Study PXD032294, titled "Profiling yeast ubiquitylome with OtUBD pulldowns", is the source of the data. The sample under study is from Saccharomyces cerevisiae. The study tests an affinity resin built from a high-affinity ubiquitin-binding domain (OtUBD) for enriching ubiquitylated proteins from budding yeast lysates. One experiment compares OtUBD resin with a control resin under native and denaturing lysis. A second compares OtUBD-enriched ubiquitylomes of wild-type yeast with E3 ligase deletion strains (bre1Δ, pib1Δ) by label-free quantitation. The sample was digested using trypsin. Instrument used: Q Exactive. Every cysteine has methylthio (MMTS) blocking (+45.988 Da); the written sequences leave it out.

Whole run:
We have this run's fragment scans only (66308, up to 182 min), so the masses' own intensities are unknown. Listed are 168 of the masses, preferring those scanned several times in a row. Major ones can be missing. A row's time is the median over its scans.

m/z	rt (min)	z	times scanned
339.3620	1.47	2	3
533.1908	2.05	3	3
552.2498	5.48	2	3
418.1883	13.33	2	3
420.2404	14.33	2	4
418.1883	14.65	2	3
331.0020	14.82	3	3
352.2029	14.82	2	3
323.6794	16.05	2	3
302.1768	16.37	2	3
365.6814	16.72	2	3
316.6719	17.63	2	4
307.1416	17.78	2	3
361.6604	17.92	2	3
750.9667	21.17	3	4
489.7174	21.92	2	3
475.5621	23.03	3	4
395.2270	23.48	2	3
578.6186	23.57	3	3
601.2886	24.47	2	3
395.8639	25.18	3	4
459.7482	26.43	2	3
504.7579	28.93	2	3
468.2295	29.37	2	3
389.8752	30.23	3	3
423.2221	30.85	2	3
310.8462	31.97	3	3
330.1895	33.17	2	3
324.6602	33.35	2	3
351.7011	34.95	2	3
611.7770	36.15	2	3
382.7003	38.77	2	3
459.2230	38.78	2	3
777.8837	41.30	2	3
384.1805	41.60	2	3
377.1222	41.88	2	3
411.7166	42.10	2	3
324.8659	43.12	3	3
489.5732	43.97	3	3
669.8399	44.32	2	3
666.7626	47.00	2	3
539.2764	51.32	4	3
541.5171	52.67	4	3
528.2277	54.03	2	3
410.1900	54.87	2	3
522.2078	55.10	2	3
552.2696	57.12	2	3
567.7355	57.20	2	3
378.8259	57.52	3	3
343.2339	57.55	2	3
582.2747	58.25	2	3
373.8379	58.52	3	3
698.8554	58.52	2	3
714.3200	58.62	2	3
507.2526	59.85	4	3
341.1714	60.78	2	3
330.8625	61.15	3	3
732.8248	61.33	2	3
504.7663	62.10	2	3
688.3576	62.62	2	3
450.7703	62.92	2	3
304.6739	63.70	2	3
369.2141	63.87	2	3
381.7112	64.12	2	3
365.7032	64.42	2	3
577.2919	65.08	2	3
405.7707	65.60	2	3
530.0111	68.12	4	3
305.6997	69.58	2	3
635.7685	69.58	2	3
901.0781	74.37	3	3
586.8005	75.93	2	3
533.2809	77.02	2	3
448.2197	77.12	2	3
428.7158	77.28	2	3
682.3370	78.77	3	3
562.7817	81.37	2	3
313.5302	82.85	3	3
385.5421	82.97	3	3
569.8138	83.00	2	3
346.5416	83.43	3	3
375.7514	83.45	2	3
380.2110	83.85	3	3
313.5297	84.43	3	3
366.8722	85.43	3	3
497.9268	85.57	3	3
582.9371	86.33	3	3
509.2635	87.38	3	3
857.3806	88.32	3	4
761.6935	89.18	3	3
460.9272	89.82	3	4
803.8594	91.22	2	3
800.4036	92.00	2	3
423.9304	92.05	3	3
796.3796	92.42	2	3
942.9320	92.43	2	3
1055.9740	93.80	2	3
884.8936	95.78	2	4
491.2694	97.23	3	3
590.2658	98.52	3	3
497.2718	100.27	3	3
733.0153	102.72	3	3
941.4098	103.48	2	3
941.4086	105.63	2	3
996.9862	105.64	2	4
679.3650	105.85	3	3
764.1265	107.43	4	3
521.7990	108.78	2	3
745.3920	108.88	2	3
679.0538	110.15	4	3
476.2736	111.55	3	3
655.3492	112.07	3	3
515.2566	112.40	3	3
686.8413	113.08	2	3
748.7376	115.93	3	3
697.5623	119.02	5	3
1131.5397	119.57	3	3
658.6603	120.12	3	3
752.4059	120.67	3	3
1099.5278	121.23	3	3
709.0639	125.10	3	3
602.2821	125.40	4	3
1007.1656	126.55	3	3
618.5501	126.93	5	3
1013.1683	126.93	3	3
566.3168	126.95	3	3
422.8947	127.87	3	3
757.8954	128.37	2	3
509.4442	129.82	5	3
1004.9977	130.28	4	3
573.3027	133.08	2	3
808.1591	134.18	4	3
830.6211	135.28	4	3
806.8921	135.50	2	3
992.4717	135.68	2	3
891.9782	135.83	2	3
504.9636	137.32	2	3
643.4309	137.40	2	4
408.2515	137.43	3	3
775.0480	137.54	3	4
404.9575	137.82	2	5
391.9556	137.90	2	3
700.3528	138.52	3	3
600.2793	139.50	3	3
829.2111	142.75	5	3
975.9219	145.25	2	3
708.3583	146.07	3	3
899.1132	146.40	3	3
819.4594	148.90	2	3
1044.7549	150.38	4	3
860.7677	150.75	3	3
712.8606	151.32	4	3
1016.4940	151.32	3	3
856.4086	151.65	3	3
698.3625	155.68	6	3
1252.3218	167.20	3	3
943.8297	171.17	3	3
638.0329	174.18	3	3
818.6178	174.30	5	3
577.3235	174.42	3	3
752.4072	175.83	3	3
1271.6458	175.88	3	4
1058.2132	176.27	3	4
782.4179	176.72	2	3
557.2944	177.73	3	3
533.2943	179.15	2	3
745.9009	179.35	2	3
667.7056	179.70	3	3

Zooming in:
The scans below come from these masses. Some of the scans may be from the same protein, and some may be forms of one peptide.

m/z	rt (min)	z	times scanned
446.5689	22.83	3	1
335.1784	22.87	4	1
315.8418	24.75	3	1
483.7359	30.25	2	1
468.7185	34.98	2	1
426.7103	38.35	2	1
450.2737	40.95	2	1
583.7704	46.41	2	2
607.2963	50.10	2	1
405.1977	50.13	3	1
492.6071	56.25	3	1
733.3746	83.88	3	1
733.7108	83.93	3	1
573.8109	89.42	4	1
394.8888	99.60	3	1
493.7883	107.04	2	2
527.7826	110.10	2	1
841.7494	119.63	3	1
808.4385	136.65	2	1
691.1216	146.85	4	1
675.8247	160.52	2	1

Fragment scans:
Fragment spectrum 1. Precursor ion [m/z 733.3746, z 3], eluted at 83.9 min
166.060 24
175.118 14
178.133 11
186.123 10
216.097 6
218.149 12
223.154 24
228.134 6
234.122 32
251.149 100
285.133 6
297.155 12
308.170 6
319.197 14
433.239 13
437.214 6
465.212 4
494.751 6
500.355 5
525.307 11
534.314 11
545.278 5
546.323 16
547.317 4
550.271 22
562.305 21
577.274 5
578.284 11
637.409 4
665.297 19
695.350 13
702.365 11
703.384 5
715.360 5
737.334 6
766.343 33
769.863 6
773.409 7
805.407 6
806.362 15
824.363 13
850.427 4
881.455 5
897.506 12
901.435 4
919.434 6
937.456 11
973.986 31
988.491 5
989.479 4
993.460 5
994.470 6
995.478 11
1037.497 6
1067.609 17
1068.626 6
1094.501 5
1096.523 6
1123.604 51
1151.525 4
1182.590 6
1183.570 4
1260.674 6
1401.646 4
Explained peaks: 218.149 [y2], 319.197 [y3], 433.239 [y4], 546.323 [y5], 897.506 [y8], 1123.604 [y10], 562.305 [y10++], 1260.674 [y11], 973.986 [y17++], 695.350 [y18+++], 251.149 [b2], 308.170 [b3], 437.214 [b4], 737.334 [b6], 850.427 [b7], 937.456 [b8], 1401.646 [b12], 769.863 [b13++], 919.434 [b8-H2O], 577.274 [b10-H2O++], 223.154 [a2], 216.097 [int NT], 228.134 [int NL], 465.212 [int HPET]
Best hit: LHGEWNLSHPETHIINTAK via the M+1 peak - very high
Source protein: UBA domain-containing protein RUP1 (RUP1, Q12242)

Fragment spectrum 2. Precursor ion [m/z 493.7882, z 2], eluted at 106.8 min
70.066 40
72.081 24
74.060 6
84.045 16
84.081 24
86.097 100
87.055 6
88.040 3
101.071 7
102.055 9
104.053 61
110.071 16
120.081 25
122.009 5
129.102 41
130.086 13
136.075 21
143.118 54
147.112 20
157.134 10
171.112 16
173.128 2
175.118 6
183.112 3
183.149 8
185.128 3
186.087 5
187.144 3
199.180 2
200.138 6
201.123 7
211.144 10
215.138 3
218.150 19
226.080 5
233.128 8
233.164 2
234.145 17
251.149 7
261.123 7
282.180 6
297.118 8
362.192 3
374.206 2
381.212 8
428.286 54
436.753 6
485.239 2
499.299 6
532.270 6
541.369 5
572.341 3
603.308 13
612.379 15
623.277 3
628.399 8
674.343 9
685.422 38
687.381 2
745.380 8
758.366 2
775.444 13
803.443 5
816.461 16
Explained peaks: 147.112 [y1], 218.150 [y2], 428.286 [y4], 541.369 [y5], 628.399 [y6], 685.422 [y7], 816.461 [y8], 171.112 [b2], 129.102 [y1-H2O], 130.086 [y1-NH3], 200.138 [y2-H2O], 201.123 [y2-NH3], 143.118 [a2], 157.134 [int LA-CO], 183.149 [int IP-CO], 185.128 [int LA], 211.144 [int IP], 282.180 [int PLA], 70.066 [imm. P], 84.081 [imm. K-NH3], 86.097 [imm. L/I], 104.053 [imm. M]
Best hit: GLMGSIPLAK - very high
Source protein: Probable glutamine amidotransferase DUG3 (DUG3, P53871)

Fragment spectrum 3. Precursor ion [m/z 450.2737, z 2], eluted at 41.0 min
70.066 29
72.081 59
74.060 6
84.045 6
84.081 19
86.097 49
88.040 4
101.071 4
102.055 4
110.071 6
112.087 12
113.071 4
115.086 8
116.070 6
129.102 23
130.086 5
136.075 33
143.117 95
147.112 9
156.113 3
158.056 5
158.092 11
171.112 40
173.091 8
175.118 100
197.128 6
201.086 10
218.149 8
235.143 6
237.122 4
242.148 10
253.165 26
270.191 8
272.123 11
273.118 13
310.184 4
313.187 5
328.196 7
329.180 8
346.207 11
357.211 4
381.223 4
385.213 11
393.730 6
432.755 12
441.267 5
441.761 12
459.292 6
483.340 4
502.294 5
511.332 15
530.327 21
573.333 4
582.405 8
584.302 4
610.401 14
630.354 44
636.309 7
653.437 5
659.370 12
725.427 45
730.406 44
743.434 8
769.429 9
Explained peaks: 175.118 [y1], 502.294 [y4], 573.333 [y5], 630.354 [y6], 393.730 [y7++], 270.191 [b2], 511.332 [b5], 610.401 [b6], 725.427 [b7], 158.092 [y1-NH3], 273.118 [y2-NH3], 769.429 [y7-NH3], 385.213 [y7-NH3++], 253.165 [b2-NH3], 310.184 [b3-NH3], 381.223 [b4-NH3], 483.340 [a5], 582.405 [a6], 441.267 [prec-H2O++], 441.761 [prec-NH3++], 242.148 [int GAL], 72.081 [imm. V], 86.097 [imm. L/I], 88.040 [imm. D], 112.087 [imm. R-NH3]
Best hit: LRGALVDR - very high
Source protein: Small ribosomal subunit protein uS2B (RPS0B, P46654) (or a close relative)

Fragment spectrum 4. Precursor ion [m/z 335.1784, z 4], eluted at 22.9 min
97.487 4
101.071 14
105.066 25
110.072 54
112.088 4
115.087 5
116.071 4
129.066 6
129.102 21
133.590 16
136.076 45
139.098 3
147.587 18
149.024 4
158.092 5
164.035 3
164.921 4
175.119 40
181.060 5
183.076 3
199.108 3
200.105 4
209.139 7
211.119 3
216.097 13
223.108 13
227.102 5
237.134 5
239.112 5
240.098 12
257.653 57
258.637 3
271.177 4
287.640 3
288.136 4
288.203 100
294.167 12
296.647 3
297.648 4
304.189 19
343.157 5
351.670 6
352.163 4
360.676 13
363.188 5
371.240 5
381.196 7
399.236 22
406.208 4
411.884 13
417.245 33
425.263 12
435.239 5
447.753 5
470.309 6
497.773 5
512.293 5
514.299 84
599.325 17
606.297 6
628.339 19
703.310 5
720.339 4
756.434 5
Explained peaks: 175.119 [y1], 288.203 [y2], 417.245 [y3], 514.299 [y4], 257.653 [y4++], 628.339 [y5], 756.434 [y6], 497.773 [y8++], 216.097 [b2], 158.092 [y1-NH3], 271.177 [y2-NH3], 399.236 [y3-H2O], 199.108 [int PE-CO], 211.119 [int TH-CO], 227.102 [int PE], 239.112 [int TH], 101.071 [imm. Q], 110.072 [imm. H], 112.088 [imm. R-NH3]
Best hit: SQQTHKNPELR - very high
Source protein: Adenylyl cyclase-associated protein (SRV2, P17555)
Probably co-isolated: RHSYAQSSHIR, 4+, precursor 336.17. Ions: 294.167 [b2], 381.196 [b3], 425.263 [y3], 512.293 [y4], 599.325 [y5]

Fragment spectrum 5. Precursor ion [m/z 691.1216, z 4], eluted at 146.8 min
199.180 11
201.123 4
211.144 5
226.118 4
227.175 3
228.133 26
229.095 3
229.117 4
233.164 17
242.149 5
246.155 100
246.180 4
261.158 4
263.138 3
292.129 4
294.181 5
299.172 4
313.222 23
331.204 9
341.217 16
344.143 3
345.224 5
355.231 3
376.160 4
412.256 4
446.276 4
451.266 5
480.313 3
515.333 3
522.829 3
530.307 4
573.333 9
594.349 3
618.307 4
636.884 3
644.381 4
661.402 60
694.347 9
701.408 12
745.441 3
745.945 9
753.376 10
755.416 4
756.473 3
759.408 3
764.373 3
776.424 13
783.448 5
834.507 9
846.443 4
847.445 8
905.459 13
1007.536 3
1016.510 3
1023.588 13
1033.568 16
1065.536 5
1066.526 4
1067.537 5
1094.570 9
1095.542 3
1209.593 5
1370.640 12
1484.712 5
Explained peaks: 451.266 [y3], 661.402 [y5], 331.204 [y5++], 776.424 [y6], 905.459 [y7], 834.507 [b7], 522.829 [b9++], 636.884 [b11++], 701.408 [b12++], 644.381 [y5-NH3], 759.408 [y6-NH3], 1016.510 [y8-NH3]
Best hit: KQTILLHPIIDEYYQEDPLYLR via the M+1 peak - high
Source protein: Probable glutamine amidotransferase DUG3 (DUG3, P53871)

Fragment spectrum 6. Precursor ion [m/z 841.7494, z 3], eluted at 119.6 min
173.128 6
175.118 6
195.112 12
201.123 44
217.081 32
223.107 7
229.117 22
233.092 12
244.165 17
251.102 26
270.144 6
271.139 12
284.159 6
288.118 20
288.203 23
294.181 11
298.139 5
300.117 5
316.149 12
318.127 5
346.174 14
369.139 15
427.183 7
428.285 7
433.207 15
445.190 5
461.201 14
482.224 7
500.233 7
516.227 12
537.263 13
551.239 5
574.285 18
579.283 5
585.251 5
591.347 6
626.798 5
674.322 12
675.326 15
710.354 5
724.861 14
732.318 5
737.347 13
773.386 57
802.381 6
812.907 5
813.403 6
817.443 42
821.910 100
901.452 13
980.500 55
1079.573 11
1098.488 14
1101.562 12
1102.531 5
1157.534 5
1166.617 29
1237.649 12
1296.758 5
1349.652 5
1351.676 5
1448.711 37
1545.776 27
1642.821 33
Explained peaks: 294.181 [y2], 537.263 [y4], 674.322 [y5], 802.381 [y6], 901.452 [y7], 1101.562 [y9], 1351.676 [y11], 1448.711 [y12], 724.861 [y12++], 1545.776 [y13], 773.386 [y13++], 1642.821 [y14], 821.910 [y14++], 251.102 [b2], 812.907 [y14-H2O++], 813.403 [y14-NH3++], 233.092 [b2-H2O], 346.174 [b3-H2O], 433.207 [b4-H2O], 223.107 [a2], 173.128 [int SI-CO], 195.112 [int PP], 201.123 [int SI], 217.081 [int SE], 300.117 [int SET-H2O], 318.127 [int SET]
Best hit: YSISETSIPPPSYSIVQHNEFK - very high
Source protein: UBA domain-containing protein RUP1 (RUP1, Q12242)

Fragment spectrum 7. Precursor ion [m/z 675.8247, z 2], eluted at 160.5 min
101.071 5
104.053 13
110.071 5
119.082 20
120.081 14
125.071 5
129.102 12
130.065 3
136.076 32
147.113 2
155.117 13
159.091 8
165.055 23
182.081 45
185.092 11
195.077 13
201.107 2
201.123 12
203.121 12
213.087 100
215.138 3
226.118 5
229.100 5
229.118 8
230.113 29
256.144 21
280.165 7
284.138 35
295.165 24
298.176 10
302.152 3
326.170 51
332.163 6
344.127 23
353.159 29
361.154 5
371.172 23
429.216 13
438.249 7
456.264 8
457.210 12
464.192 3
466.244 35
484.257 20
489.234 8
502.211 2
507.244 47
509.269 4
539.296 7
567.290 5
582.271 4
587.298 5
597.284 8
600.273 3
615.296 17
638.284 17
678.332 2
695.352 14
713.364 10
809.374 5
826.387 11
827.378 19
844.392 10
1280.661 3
Explained peaks: 182.081 [y1], 295.165 [y2], 507.244 [y4], 638.284 [y5], 230.113 [b2], 600.273 [b5], 713.364 [b6], 489.234 [y4-H2O], 213.087 [b2-NH3], 582.271 [b5-H2O], 695.352 [b6-H2O], 826.387 [b7-H2O], 827.378 [b7-NH3], 201.107 [int MP-CO], 201.123 [int SI], 226.118 [int QP], 229.100 [int MP], 229.118 [int DL], 256.144 [int PW-CO], 284.138 [int PW], 326.170 [int PDL], 332.163 [int SIM], 344.127 [int MPD], 353.159 [int PWS-H2O], 371.172 [int PWS], 429.216 [int SIMP], 457.210 [int IMPD], 484.257 [int PWSI], 615.296 [int PWSIM], 101.071 [imm. Q], 104.053 [imm. M], 136.076 [imm. Y], 159.091 [imm. W]
Best hit: TQPWSIMPDLY - very high
Source protein: Small ribosomal subunit protein uS2B (RPS0B, P46654) (or a close relative)

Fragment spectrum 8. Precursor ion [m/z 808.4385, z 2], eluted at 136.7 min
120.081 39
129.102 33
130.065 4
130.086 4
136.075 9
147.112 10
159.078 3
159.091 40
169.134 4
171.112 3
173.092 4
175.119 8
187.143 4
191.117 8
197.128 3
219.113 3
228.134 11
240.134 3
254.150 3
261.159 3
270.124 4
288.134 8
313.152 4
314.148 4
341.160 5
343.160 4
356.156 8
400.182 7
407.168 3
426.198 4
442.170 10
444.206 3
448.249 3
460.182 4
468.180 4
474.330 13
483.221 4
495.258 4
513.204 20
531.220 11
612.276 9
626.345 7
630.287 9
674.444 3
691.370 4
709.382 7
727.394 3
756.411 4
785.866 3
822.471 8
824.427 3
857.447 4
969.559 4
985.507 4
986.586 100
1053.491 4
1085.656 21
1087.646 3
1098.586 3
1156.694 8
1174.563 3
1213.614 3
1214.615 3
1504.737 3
Explained peaks: 147.112 [y1], 474.330 [y4], 674.444 [y6], 986.586 [y9], 1085.656 [y10], 1156.694 [y11], 460.182 [b4], 531.220 [b5], 630.287 [b6], 129.102 [y1-H2O], 130.086 [y1-NH3], 969.559 [y9-NH3], 442.170 [b4-H2O], 513.204 [b5-H2O], 612.276 [b6-H2O], 169.134 [int VP-CO], 171.112 [int AV], 173.092 [int TA], 197.128 [int VP], 270.124 [int WT-H2O], 288.134 [int WT], 313.152 [int PTN], 400.182 [int PTNS], 626.345 [int PTNSIL], 159.091 [imm. W]
Best hit: GDWTAVPTNSILTIK - high
Source protein: Probable glutamine amidotransferase DUG3 (DUG3, P53871)
Probably co-isolated: LNIHSIIEPGHDLQTSYAFIR, 3+, precursor 808.76. Ions: 175.119 [y1], 228.134 [b2], 857.447 [y7], 985.507 [y8], 1098.586 [y9], 1213.614 [y10]

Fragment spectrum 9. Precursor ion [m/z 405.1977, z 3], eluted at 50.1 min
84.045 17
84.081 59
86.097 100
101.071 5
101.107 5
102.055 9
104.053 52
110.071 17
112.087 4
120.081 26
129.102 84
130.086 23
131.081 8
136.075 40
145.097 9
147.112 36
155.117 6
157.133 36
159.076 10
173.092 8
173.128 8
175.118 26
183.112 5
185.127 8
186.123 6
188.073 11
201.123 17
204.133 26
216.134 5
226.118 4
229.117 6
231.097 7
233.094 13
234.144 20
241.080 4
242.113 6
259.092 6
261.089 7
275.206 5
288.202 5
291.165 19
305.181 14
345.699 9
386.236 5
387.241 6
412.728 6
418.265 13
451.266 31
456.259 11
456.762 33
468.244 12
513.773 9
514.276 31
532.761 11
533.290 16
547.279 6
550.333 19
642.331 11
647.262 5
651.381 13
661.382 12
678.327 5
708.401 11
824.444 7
Explained peaks: 147.112 [y1], 234.144 [y2], 305.181 [y3], 418.265 [y4], 533.290 [y5], 661.382 [y6], 824.444 [y7], 412.728 [y7++], 261.089 [b2], 129.102 [y1-H2O], 130.086 [y1-NH3], 216.134 [y2-H2O], 201.123 [y4-NH3++], 468.244 [y8-H2O++], 532.761 [y9-H2O++], 233.094 [a2], 84.045 [imm. E-H2O], 84.081 [imm. K-NH3], 86.097 [imm. L/I], 101.107 [imm. K], 102.055 [imm. E], 104.053 [imm. M], 136.075 [imm. Y]
Best hit: MEEYKDLASK - very high
Source protein: UBA domain-containing protein RUP1 (RUP1, Q12242)

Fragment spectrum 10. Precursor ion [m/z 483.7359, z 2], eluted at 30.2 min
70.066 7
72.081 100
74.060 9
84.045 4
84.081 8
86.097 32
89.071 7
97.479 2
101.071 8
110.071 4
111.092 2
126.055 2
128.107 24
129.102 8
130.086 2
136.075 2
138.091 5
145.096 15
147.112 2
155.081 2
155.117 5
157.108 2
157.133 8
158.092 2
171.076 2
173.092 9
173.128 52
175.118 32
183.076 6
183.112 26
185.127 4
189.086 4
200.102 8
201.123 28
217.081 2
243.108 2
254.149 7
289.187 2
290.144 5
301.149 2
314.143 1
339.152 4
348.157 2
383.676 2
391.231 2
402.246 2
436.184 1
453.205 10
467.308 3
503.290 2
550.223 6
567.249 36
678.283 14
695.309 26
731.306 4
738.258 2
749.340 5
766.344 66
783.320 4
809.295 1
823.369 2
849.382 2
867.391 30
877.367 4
Explained peaks: 175.118 [y1], 290.144 [y2], 453.205 [y3], 567.249 [y4], 695.309 [y5], 348.157 [y5++], 766.344 [y6], 383.676 [y6++], 867.391 [y7], 201.123 [b2], 157.108 [y1-H2O], 158.092 [y1-NH3], 436.184 [y3-NH3], 550.223 [y4-NH3], 678.283 [y5-NH3], 339.152 [y5-H2O++], 849.382 [y7-H2O], 183.112 [b2-H2O], 254.149 [b3-H2O], 173.128 [a2], 145.096 [int TA-CO], 155.081 [int TA-H2O], 173.092 [int TA], 200.102 [int AQ], 243.108 [int QN], 301.149 [int TAQ], 314.143 [int AQN], 72.081 [imm. V], 74.060 [imm. T], 84.045 [imm. Q-NH3], 101.071 [imm. Q], 136.075 [imm. Y]
Best hit: VTAQNYDR - very high
Source protein: UBA domain-containing protein RUP1 (RUP1, Q12242)

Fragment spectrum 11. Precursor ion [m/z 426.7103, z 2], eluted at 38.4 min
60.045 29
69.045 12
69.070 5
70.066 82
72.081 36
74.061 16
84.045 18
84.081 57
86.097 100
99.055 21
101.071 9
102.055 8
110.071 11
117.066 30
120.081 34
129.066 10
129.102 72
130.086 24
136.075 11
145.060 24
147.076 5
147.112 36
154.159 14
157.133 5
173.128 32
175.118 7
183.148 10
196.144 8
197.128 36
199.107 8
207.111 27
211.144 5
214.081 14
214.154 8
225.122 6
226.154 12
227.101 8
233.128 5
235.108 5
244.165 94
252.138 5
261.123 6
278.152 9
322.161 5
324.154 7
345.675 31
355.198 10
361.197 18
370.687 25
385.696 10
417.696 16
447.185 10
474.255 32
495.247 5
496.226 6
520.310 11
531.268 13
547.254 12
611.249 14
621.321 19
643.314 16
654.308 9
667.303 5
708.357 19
Explained peaks: 147.112 [y1], 244.165 [y2], 474.255 [y4], 621.321 [y5], 708.357 [y6], 145.060 [b2], 129.102 [y1-H2O], 130.086 [y1-NH3], 226.154 [y2-H2O], 355.198 [y3-H2O], 345.675 [y6-H2O++], 214.081 [b3-H2O], 117.066 [a2], 60.045 [imm. S], 70.066 [imm. P], 74.061 [imm. T], 84.045 [imm. E-H2O], 84.081 [imm. K-NH3], 102.055 [imm. E], 120.081 [imm. F]
Best hit: GSSFTEPK - very high
Source protein: UBA domain-containing protein RUP1 (RUP1, Q12242)

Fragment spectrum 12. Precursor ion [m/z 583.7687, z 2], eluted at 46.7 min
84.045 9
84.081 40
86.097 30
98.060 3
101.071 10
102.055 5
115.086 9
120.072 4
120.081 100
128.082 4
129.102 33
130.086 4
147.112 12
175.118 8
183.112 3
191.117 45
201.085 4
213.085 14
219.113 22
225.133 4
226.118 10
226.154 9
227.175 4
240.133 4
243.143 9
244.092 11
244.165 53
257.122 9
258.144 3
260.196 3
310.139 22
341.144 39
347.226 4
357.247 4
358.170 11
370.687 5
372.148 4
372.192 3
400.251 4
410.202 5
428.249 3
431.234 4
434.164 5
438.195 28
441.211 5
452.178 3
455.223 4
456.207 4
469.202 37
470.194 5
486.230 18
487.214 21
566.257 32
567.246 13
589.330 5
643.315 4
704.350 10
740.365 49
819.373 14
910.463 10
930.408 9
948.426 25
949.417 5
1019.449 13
Explained peaks: 147.112 [y1], 260.196 [y2], 347.226 [y3], 589.330 [y5], 704.350 [y6], 819.373 [y7], 410.202 [y7++], 948.426 [y8], 1019.449 [y9], 219.113 [b2], 129.102 [y1-H2O], 130.086 [y1-NH3], 930.408 [y8-H2O], 191.117 [a2], 84.045 [imm. E-H2O], 84.081 [imm. K-NH3], 86.097 [imm. L/I], 101.071 [imm. Q], 102.055 [imm. E], 120.081 [imm. F]
Best hit: FAEDDQNSLK - very high
Source protein: UBA domain-containing protein RUP1 (RUP1, Q12242)

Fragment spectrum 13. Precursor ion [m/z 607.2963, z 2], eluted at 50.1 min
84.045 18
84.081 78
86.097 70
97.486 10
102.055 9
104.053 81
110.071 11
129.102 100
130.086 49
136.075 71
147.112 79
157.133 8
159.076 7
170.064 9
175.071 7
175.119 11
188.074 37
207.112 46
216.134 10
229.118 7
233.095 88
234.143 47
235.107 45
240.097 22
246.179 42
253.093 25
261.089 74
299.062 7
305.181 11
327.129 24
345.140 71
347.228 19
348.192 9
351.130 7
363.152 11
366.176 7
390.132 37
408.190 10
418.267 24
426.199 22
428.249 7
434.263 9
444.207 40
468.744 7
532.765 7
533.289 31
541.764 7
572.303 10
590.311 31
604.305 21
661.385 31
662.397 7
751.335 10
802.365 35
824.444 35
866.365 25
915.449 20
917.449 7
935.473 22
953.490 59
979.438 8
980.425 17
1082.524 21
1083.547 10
The same neutral mass as scan 9, in a different charge state and at about the same time. Shared peaks include that scan's b2, y1, y2, y3, y4, y5, y6 and y7.
Explained peaks: 147.112 [y1], 234.143 [y2], 305.181 [y3], 418.267 [y4], 533.289 [y5], 661.385 [y6], 824.444 [y7], 953.490 [y8], 1082.524 [y9], 541.764 [y9++], 261.089 [b2], 390.132 [b3], 980.425 [b8], 129.102 [y1-H2O], 130.086 [y1-NH3], 216.134 [y2-H2O], 935.473 [y8-H2O], 532.765 [y9-H2O++], 233.095 [a2], 159.076 [int AS], 229.118 [int DL], 428.249 [int KDLA], 84.045 [imm. E-H2O], 84.081 [imm. K-NH3], 86.097 [imm. L/I], 102.055 [imm. E], 104.053 [imm. M], 136.075 [imm. Y]
Best hit: MEEYKDLASK - high
Source protein: UBA domain-containing protein RUP1 (RUP1, Q12242)

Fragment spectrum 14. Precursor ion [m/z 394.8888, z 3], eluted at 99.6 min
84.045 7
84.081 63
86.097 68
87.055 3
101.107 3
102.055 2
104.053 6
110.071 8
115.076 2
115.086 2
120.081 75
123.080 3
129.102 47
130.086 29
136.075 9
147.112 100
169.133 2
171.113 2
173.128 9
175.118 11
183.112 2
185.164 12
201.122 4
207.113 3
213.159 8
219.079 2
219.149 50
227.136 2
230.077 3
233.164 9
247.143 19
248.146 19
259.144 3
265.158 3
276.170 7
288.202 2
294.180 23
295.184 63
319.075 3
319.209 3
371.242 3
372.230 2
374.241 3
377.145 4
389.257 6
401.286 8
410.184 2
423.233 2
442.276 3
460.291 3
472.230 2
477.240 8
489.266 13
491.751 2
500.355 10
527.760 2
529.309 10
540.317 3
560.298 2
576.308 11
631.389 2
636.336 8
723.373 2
Explained peaks: 147.112 [y1], 374.241 [y3], 489.266 [y4], 636.336 [y5], 723.373 [y6], 276.170 [b2], 389.257 [b3], 460.291 [b4], 129.102 [y1-H2O], 130.086 [y1-NH3], 259.144 [b2-NH3], 371.242 [b3-H2O], 372.230 [b3-NH3], 442.276 [b4-H2O], 529.309 [b5-H2O], 265.158 [b5-H2O++], 101.107 [a1], 230.077 [int DN], 377.145 [int FDN], 84.081 [imm. K-NH3], 86.097 [imm. L/I], 87.055 [imm. N], 120.081 [imm. F]
Best hit: KFLASFDNLK - very high
Source protein: Adenylyl cyclase-associated protein (SRV2, P17555)

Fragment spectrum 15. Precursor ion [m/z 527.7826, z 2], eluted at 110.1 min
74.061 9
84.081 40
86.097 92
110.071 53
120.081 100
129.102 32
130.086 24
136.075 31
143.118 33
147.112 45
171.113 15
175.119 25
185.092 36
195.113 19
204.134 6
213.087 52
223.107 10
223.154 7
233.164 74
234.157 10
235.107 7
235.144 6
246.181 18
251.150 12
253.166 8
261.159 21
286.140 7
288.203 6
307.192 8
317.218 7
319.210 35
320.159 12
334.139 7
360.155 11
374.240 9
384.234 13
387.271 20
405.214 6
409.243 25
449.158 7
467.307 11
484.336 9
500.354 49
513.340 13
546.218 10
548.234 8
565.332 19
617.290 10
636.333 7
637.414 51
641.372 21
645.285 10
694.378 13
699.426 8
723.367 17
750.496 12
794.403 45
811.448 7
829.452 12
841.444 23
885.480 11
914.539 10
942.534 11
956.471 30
Relative to scan 14, this peptide measures about 128.09 Da lighter. Recurring here: that scan's y1, y3, y5 and y6. Moved by the same mass: scan 14's b3 to 261.159 (b2 here).
Explained peaks: 147.112 [y1], 374.240 [y3], 636.333 [y5], 723.367 [y6], 794.403 [y7], 261.159 [b2], 129.102 [y1-H2O], 130.086 [y1-NH3], 233.164 [a2], 84.081 [imm. K-NH3], 86.097 [imm. L/I], 120.081 [imm. F]
Best hit: FLASFDNLK - very high
Source protein: Adenylyl cyclase-associated protein (SRV2, P17555)

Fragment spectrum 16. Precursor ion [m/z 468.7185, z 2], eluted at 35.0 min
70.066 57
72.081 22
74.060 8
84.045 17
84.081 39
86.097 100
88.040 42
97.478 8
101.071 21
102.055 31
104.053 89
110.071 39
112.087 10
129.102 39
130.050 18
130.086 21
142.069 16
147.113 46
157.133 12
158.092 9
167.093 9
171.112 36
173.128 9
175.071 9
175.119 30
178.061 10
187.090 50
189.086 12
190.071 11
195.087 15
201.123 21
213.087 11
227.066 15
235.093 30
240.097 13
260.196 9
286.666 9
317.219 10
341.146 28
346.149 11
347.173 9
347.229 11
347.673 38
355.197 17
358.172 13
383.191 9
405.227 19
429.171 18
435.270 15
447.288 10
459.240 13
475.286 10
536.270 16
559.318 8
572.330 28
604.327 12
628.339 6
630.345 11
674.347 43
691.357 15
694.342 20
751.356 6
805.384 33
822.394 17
Explained peaks: 147.113 [y1], 317.219 [y3], 559.318 [y5], 674.347 [y6], 805.384 [y7], 129.102 [y1-H2O], 130.086 [y1-NH3], 235.093 [a2], 429.171 [int DNQA], 72.081 [imm. V], 84.045 [imm. Q-NH3], 84.081 [imm. K-NH3], 88.040 [imm. D], 101.071 [imm. Q], 104.053 [imm. M]
Best hit: MMDNQAVK - very high
Source protein: UBA domain-containing protein RUP1 (RUP1, Q12242)

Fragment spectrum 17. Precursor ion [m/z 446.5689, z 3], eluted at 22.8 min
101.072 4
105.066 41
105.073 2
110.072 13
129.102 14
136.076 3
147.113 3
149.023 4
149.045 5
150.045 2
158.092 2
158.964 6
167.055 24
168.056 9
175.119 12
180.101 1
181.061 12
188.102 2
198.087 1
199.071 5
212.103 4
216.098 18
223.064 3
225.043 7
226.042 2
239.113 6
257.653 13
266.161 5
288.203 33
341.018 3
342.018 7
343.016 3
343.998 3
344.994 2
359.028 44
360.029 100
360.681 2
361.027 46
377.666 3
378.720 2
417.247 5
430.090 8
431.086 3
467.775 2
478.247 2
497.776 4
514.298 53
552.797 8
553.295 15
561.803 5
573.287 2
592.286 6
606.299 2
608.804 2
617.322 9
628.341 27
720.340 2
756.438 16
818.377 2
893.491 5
The same neutral mass as scan 4, in a different charge state and at about the same time. Recurring here: scan 4's y1, y2, y3, y4, y4++, y5, y6 and y8++.
Explained peaks: 175.119 [y1], 288.203 [y2], 417.247 [y3], 514.298 [y4], 257.653 [y4++], 628.341 [y5], 756.438 [y6], 378.720 [y6++], 893.491 [y7], 497.776 [y8++], 561.803 [y9++], 216.098 [b2], 158.092 [y1-NH3], 552.797 [y9-H2O++], 553.295 [y9-NH3++], 617.322 [y10-NH3++], 198.087 [b2-H2O], 199.071 [b2-NH3], 573.287 [b10-H2O++], 188.102 [a2], 101.072 [imm. Q], 110.072 [imm. H]
Best hit: SQQTHKNPELR - very high
Source protein: Adenylyl cyclase-associated protein (SRV2, P17555)

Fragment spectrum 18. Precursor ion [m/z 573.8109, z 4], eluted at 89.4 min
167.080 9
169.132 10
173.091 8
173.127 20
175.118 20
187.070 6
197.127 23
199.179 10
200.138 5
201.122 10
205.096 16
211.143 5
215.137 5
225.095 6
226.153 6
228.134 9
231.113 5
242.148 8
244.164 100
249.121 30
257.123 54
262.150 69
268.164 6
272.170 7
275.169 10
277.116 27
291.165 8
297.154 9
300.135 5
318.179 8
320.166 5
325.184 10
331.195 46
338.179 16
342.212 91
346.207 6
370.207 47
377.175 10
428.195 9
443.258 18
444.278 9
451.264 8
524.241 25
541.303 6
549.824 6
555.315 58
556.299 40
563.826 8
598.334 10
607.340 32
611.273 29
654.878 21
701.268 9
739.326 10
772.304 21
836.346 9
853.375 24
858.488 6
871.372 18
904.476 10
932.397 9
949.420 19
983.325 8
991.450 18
Explained peaks: 175.118 [y1], 262.150 [y2], 377.175 [y3], 524.241 [y4], 611.273 [y5], 739.326 [y6], 853.375 [y7], 201.122 [b2], 338.179 [b3], 451.264 [b4], 563.826 [b10++], 607.340 [b11++], 836.346 [y7-NH3], 320.166 [b3-H2O], 555.315 [b10-NH3++], 598.334 [b11-H2O++], 654.878 [b12-H2O++], 173.127 [a2]
Best hit: LSHLLTRPAHSIINQSFDSR - very high
Source protein: Probable glutamine amidotransferase DUG3 (DUG3, P53871)

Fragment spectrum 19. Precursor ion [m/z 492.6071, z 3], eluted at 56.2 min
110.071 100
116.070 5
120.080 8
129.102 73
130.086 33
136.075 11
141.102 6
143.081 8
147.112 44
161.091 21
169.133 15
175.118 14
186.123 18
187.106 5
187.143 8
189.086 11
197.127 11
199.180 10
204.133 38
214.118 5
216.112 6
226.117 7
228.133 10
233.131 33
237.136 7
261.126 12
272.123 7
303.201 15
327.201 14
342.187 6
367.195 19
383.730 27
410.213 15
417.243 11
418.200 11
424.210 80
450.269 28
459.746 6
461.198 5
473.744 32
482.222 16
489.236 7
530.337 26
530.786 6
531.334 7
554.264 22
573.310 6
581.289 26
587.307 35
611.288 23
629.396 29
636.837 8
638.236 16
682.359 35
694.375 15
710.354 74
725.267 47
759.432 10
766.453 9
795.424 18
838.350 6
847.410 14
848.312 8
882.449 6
Explained peaks: 147.112 [y1], 204.133 [y2], 303.201 [y3], 417.243 [y4], 629.396 [y6], 766.453 [y7], 383.730 [y7++], 342.187 [b3], 554.264 [b5], 611.288 [b6], 710.354 [b7], 847.410 [b8], 424.210 [b8++], 473.744 [b9++], 587.307 [b11++], 636.837 [b12++], 129.102 [y1-H2O], 130.086 [y1-NH3], 186.123 [y2-H2O], 187.106 [y2-NH3], 682.359 [a7], 214.118 [int NV], 228.133 [int IN], 272.123 [int DGV], 327.201 [int VIN], 110.071 [imm. H]
Best hit: NARPDGVHVINVGK - very high
Source protein: Small ribosomal subunit protein uS2B (RPS0B, P46654) (or a close relative)

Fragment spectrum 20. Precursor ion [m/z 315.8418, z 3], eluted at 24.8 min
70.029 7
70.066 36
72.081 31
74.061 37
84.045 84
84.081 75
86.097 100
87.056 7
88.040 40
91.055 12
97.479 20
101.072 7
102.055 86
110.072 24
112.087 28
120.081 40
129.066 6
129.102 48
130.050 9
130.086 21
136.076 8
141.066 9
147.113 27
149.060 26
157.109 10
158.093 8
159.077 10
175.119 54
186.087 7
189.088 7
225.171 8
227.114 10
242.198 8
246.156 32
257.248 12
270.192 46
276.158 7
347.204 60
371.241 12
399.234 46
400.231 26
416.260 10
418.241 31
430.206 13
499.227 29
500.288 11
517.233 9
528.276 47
Explained peaks: 175.119 [y1], 246.156 [y2], 347.204 [y3], 418.241 [y4], 270.192 [b2], 399.234 [b3], 528.276 [b4], 157.109 [y1-H2O], 158.093 [y1-NH3], 400.231 [y4-H2O], 242.198 [a2], 371.241 [a3], 74.061 [imm. T], 84.045 [imm. E-H2O], 86.097 [imm. L/I], 102.055 [imm. E], 112.087 [imm. R-NH3]
Best hit: RLEEATAR - very high
Source protein: Adenylyl cyclase-associated protein (SRV2, P17555)

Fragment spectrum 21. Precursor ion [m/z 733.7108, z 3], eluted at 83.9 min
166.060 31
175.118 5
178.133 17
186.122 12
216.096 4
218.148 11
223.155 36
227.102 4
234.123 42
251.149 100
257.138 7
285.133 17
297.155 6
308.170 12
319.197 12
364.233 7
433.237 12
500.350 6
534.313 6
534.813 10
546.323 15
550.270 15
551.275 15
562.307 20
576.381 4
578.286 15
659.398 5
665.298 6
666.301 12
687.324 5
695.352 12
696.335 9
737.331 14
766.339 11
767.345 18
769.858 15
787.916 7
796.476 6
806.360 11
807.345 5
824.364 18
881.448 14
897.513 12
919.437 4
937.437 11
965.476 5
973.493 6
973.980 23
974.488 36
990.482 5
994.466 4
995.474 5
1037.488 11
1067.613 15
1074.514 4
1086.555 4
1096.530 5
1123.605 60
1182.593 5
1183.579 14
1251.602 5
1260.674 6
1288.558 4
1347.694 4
Explained peaks: 218.148 [y2], 319.197 [y3], 433.237 [y4], 546.323 [y5], 659.398 [y6], 796.476 [y7], 897.513 [y8], 1123.605 [y10], 562.307 [y10++], 1260.674 [y11], 1347.694 [y12], 787.916 [y14++], 973.980 [y17++], 251.149 [b2], 308.170 [b3], 737.331 [b6], 937.437 [b8], 1074.514 [b9], 769.858 [b13++], 990.482 [b17++], 965.476 [y17-NH3++], 919.437 [b8-H2O], 223.155 [a2], 216.096 [int NT], 227.102 [int PE], 364.233 [int HII], 974.488 [y17++ iso1]
Best hit: LHGEWNLSHPETHIINTAK via the M+2 peak - very high
Source protein: UBA domain-containing protein RUP1 (RUP1, Q12242)

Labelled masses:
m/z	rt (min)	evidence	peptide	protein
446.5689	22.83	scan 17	SQQTHKNPELR	SRV2
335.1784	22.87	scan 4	SQQTHKNPELR	SRV2
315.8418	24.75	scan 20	RLEEATAR	SRV2
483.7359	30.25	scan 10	VTAQNYDR	RUP1
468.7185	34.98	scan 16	MMDNQAVK	RUP1
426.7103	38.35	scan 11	GSSFTEPK	RUP1
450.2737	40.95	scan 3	LRGALVDR	RPS0B (or a close relative)
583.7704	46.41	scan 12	FAEDDQNSLK	RUP1
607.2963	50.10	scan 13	MEEYKDLASK	RUP1
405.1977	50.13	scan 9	MEEYKDLASK	RUP1
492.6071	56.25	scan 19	NARPDGVHVINVGK	RPS0B (or a close relative)
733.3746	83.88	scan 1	LHGEWNLSHPETHIINTAK via the M+1 peak	RUP1
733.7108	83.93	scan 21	LHGEWNLSHPETHIINTAK via the M+2 peak	RUP1
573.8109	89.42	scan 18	LSHLLTRPAHSIINQSFDSR	DUG3
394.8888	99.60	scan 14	KFLASFDNLK	SRV2
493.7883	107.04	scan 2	GLMGSIPLAK	DUG3
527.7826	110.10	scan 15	FLASFDNLK	SRV2
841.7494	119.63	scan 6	YSISETSIPPPSYSIVQHNEFK	RUP1
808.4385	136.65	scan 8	GDWTAVPTNSILTIK	DUG3
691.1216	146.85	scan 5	KQTILLHPIIDEYYQEDPLYLR via the M+1 peak	DUG3
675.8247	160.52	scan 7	TQPWSIMPDLY	RPS0B (or a close relative)

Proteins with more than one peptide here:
- Scans 1, 6, 9, 10, 11, 12, 13, 16 and 21: 7 peptides of UBA domain-containing protein RUP1 (RUP1, Q12242). These scans cover residues 1-8, 115-144, 198-205, 500-528 and 626-635 of its 671 residues.
- Scans 2, 5, 8 and 18: 4 peptides of Probable glutamine amidotransferase DUG3 (DUG3, P53871). These scans cover residues 15-34, 278-314 and 323-332 of its 357 residues.
- Scans 3, 7 and 19: 3 peptides of Small ribosomal subunit protein uS2B (RPS0B, P46654). These scans cover residues 39-52 and 184-202 of its 252 residues. Each could also come from a close relative.
- Scans 4, 14, 15, 17 and 20: 4 peptides of Adenylyl cyclase-associated protein (SRV2, P17555). These scans cover residues 19-26, 220-229 and 330-340 of its 526 residues.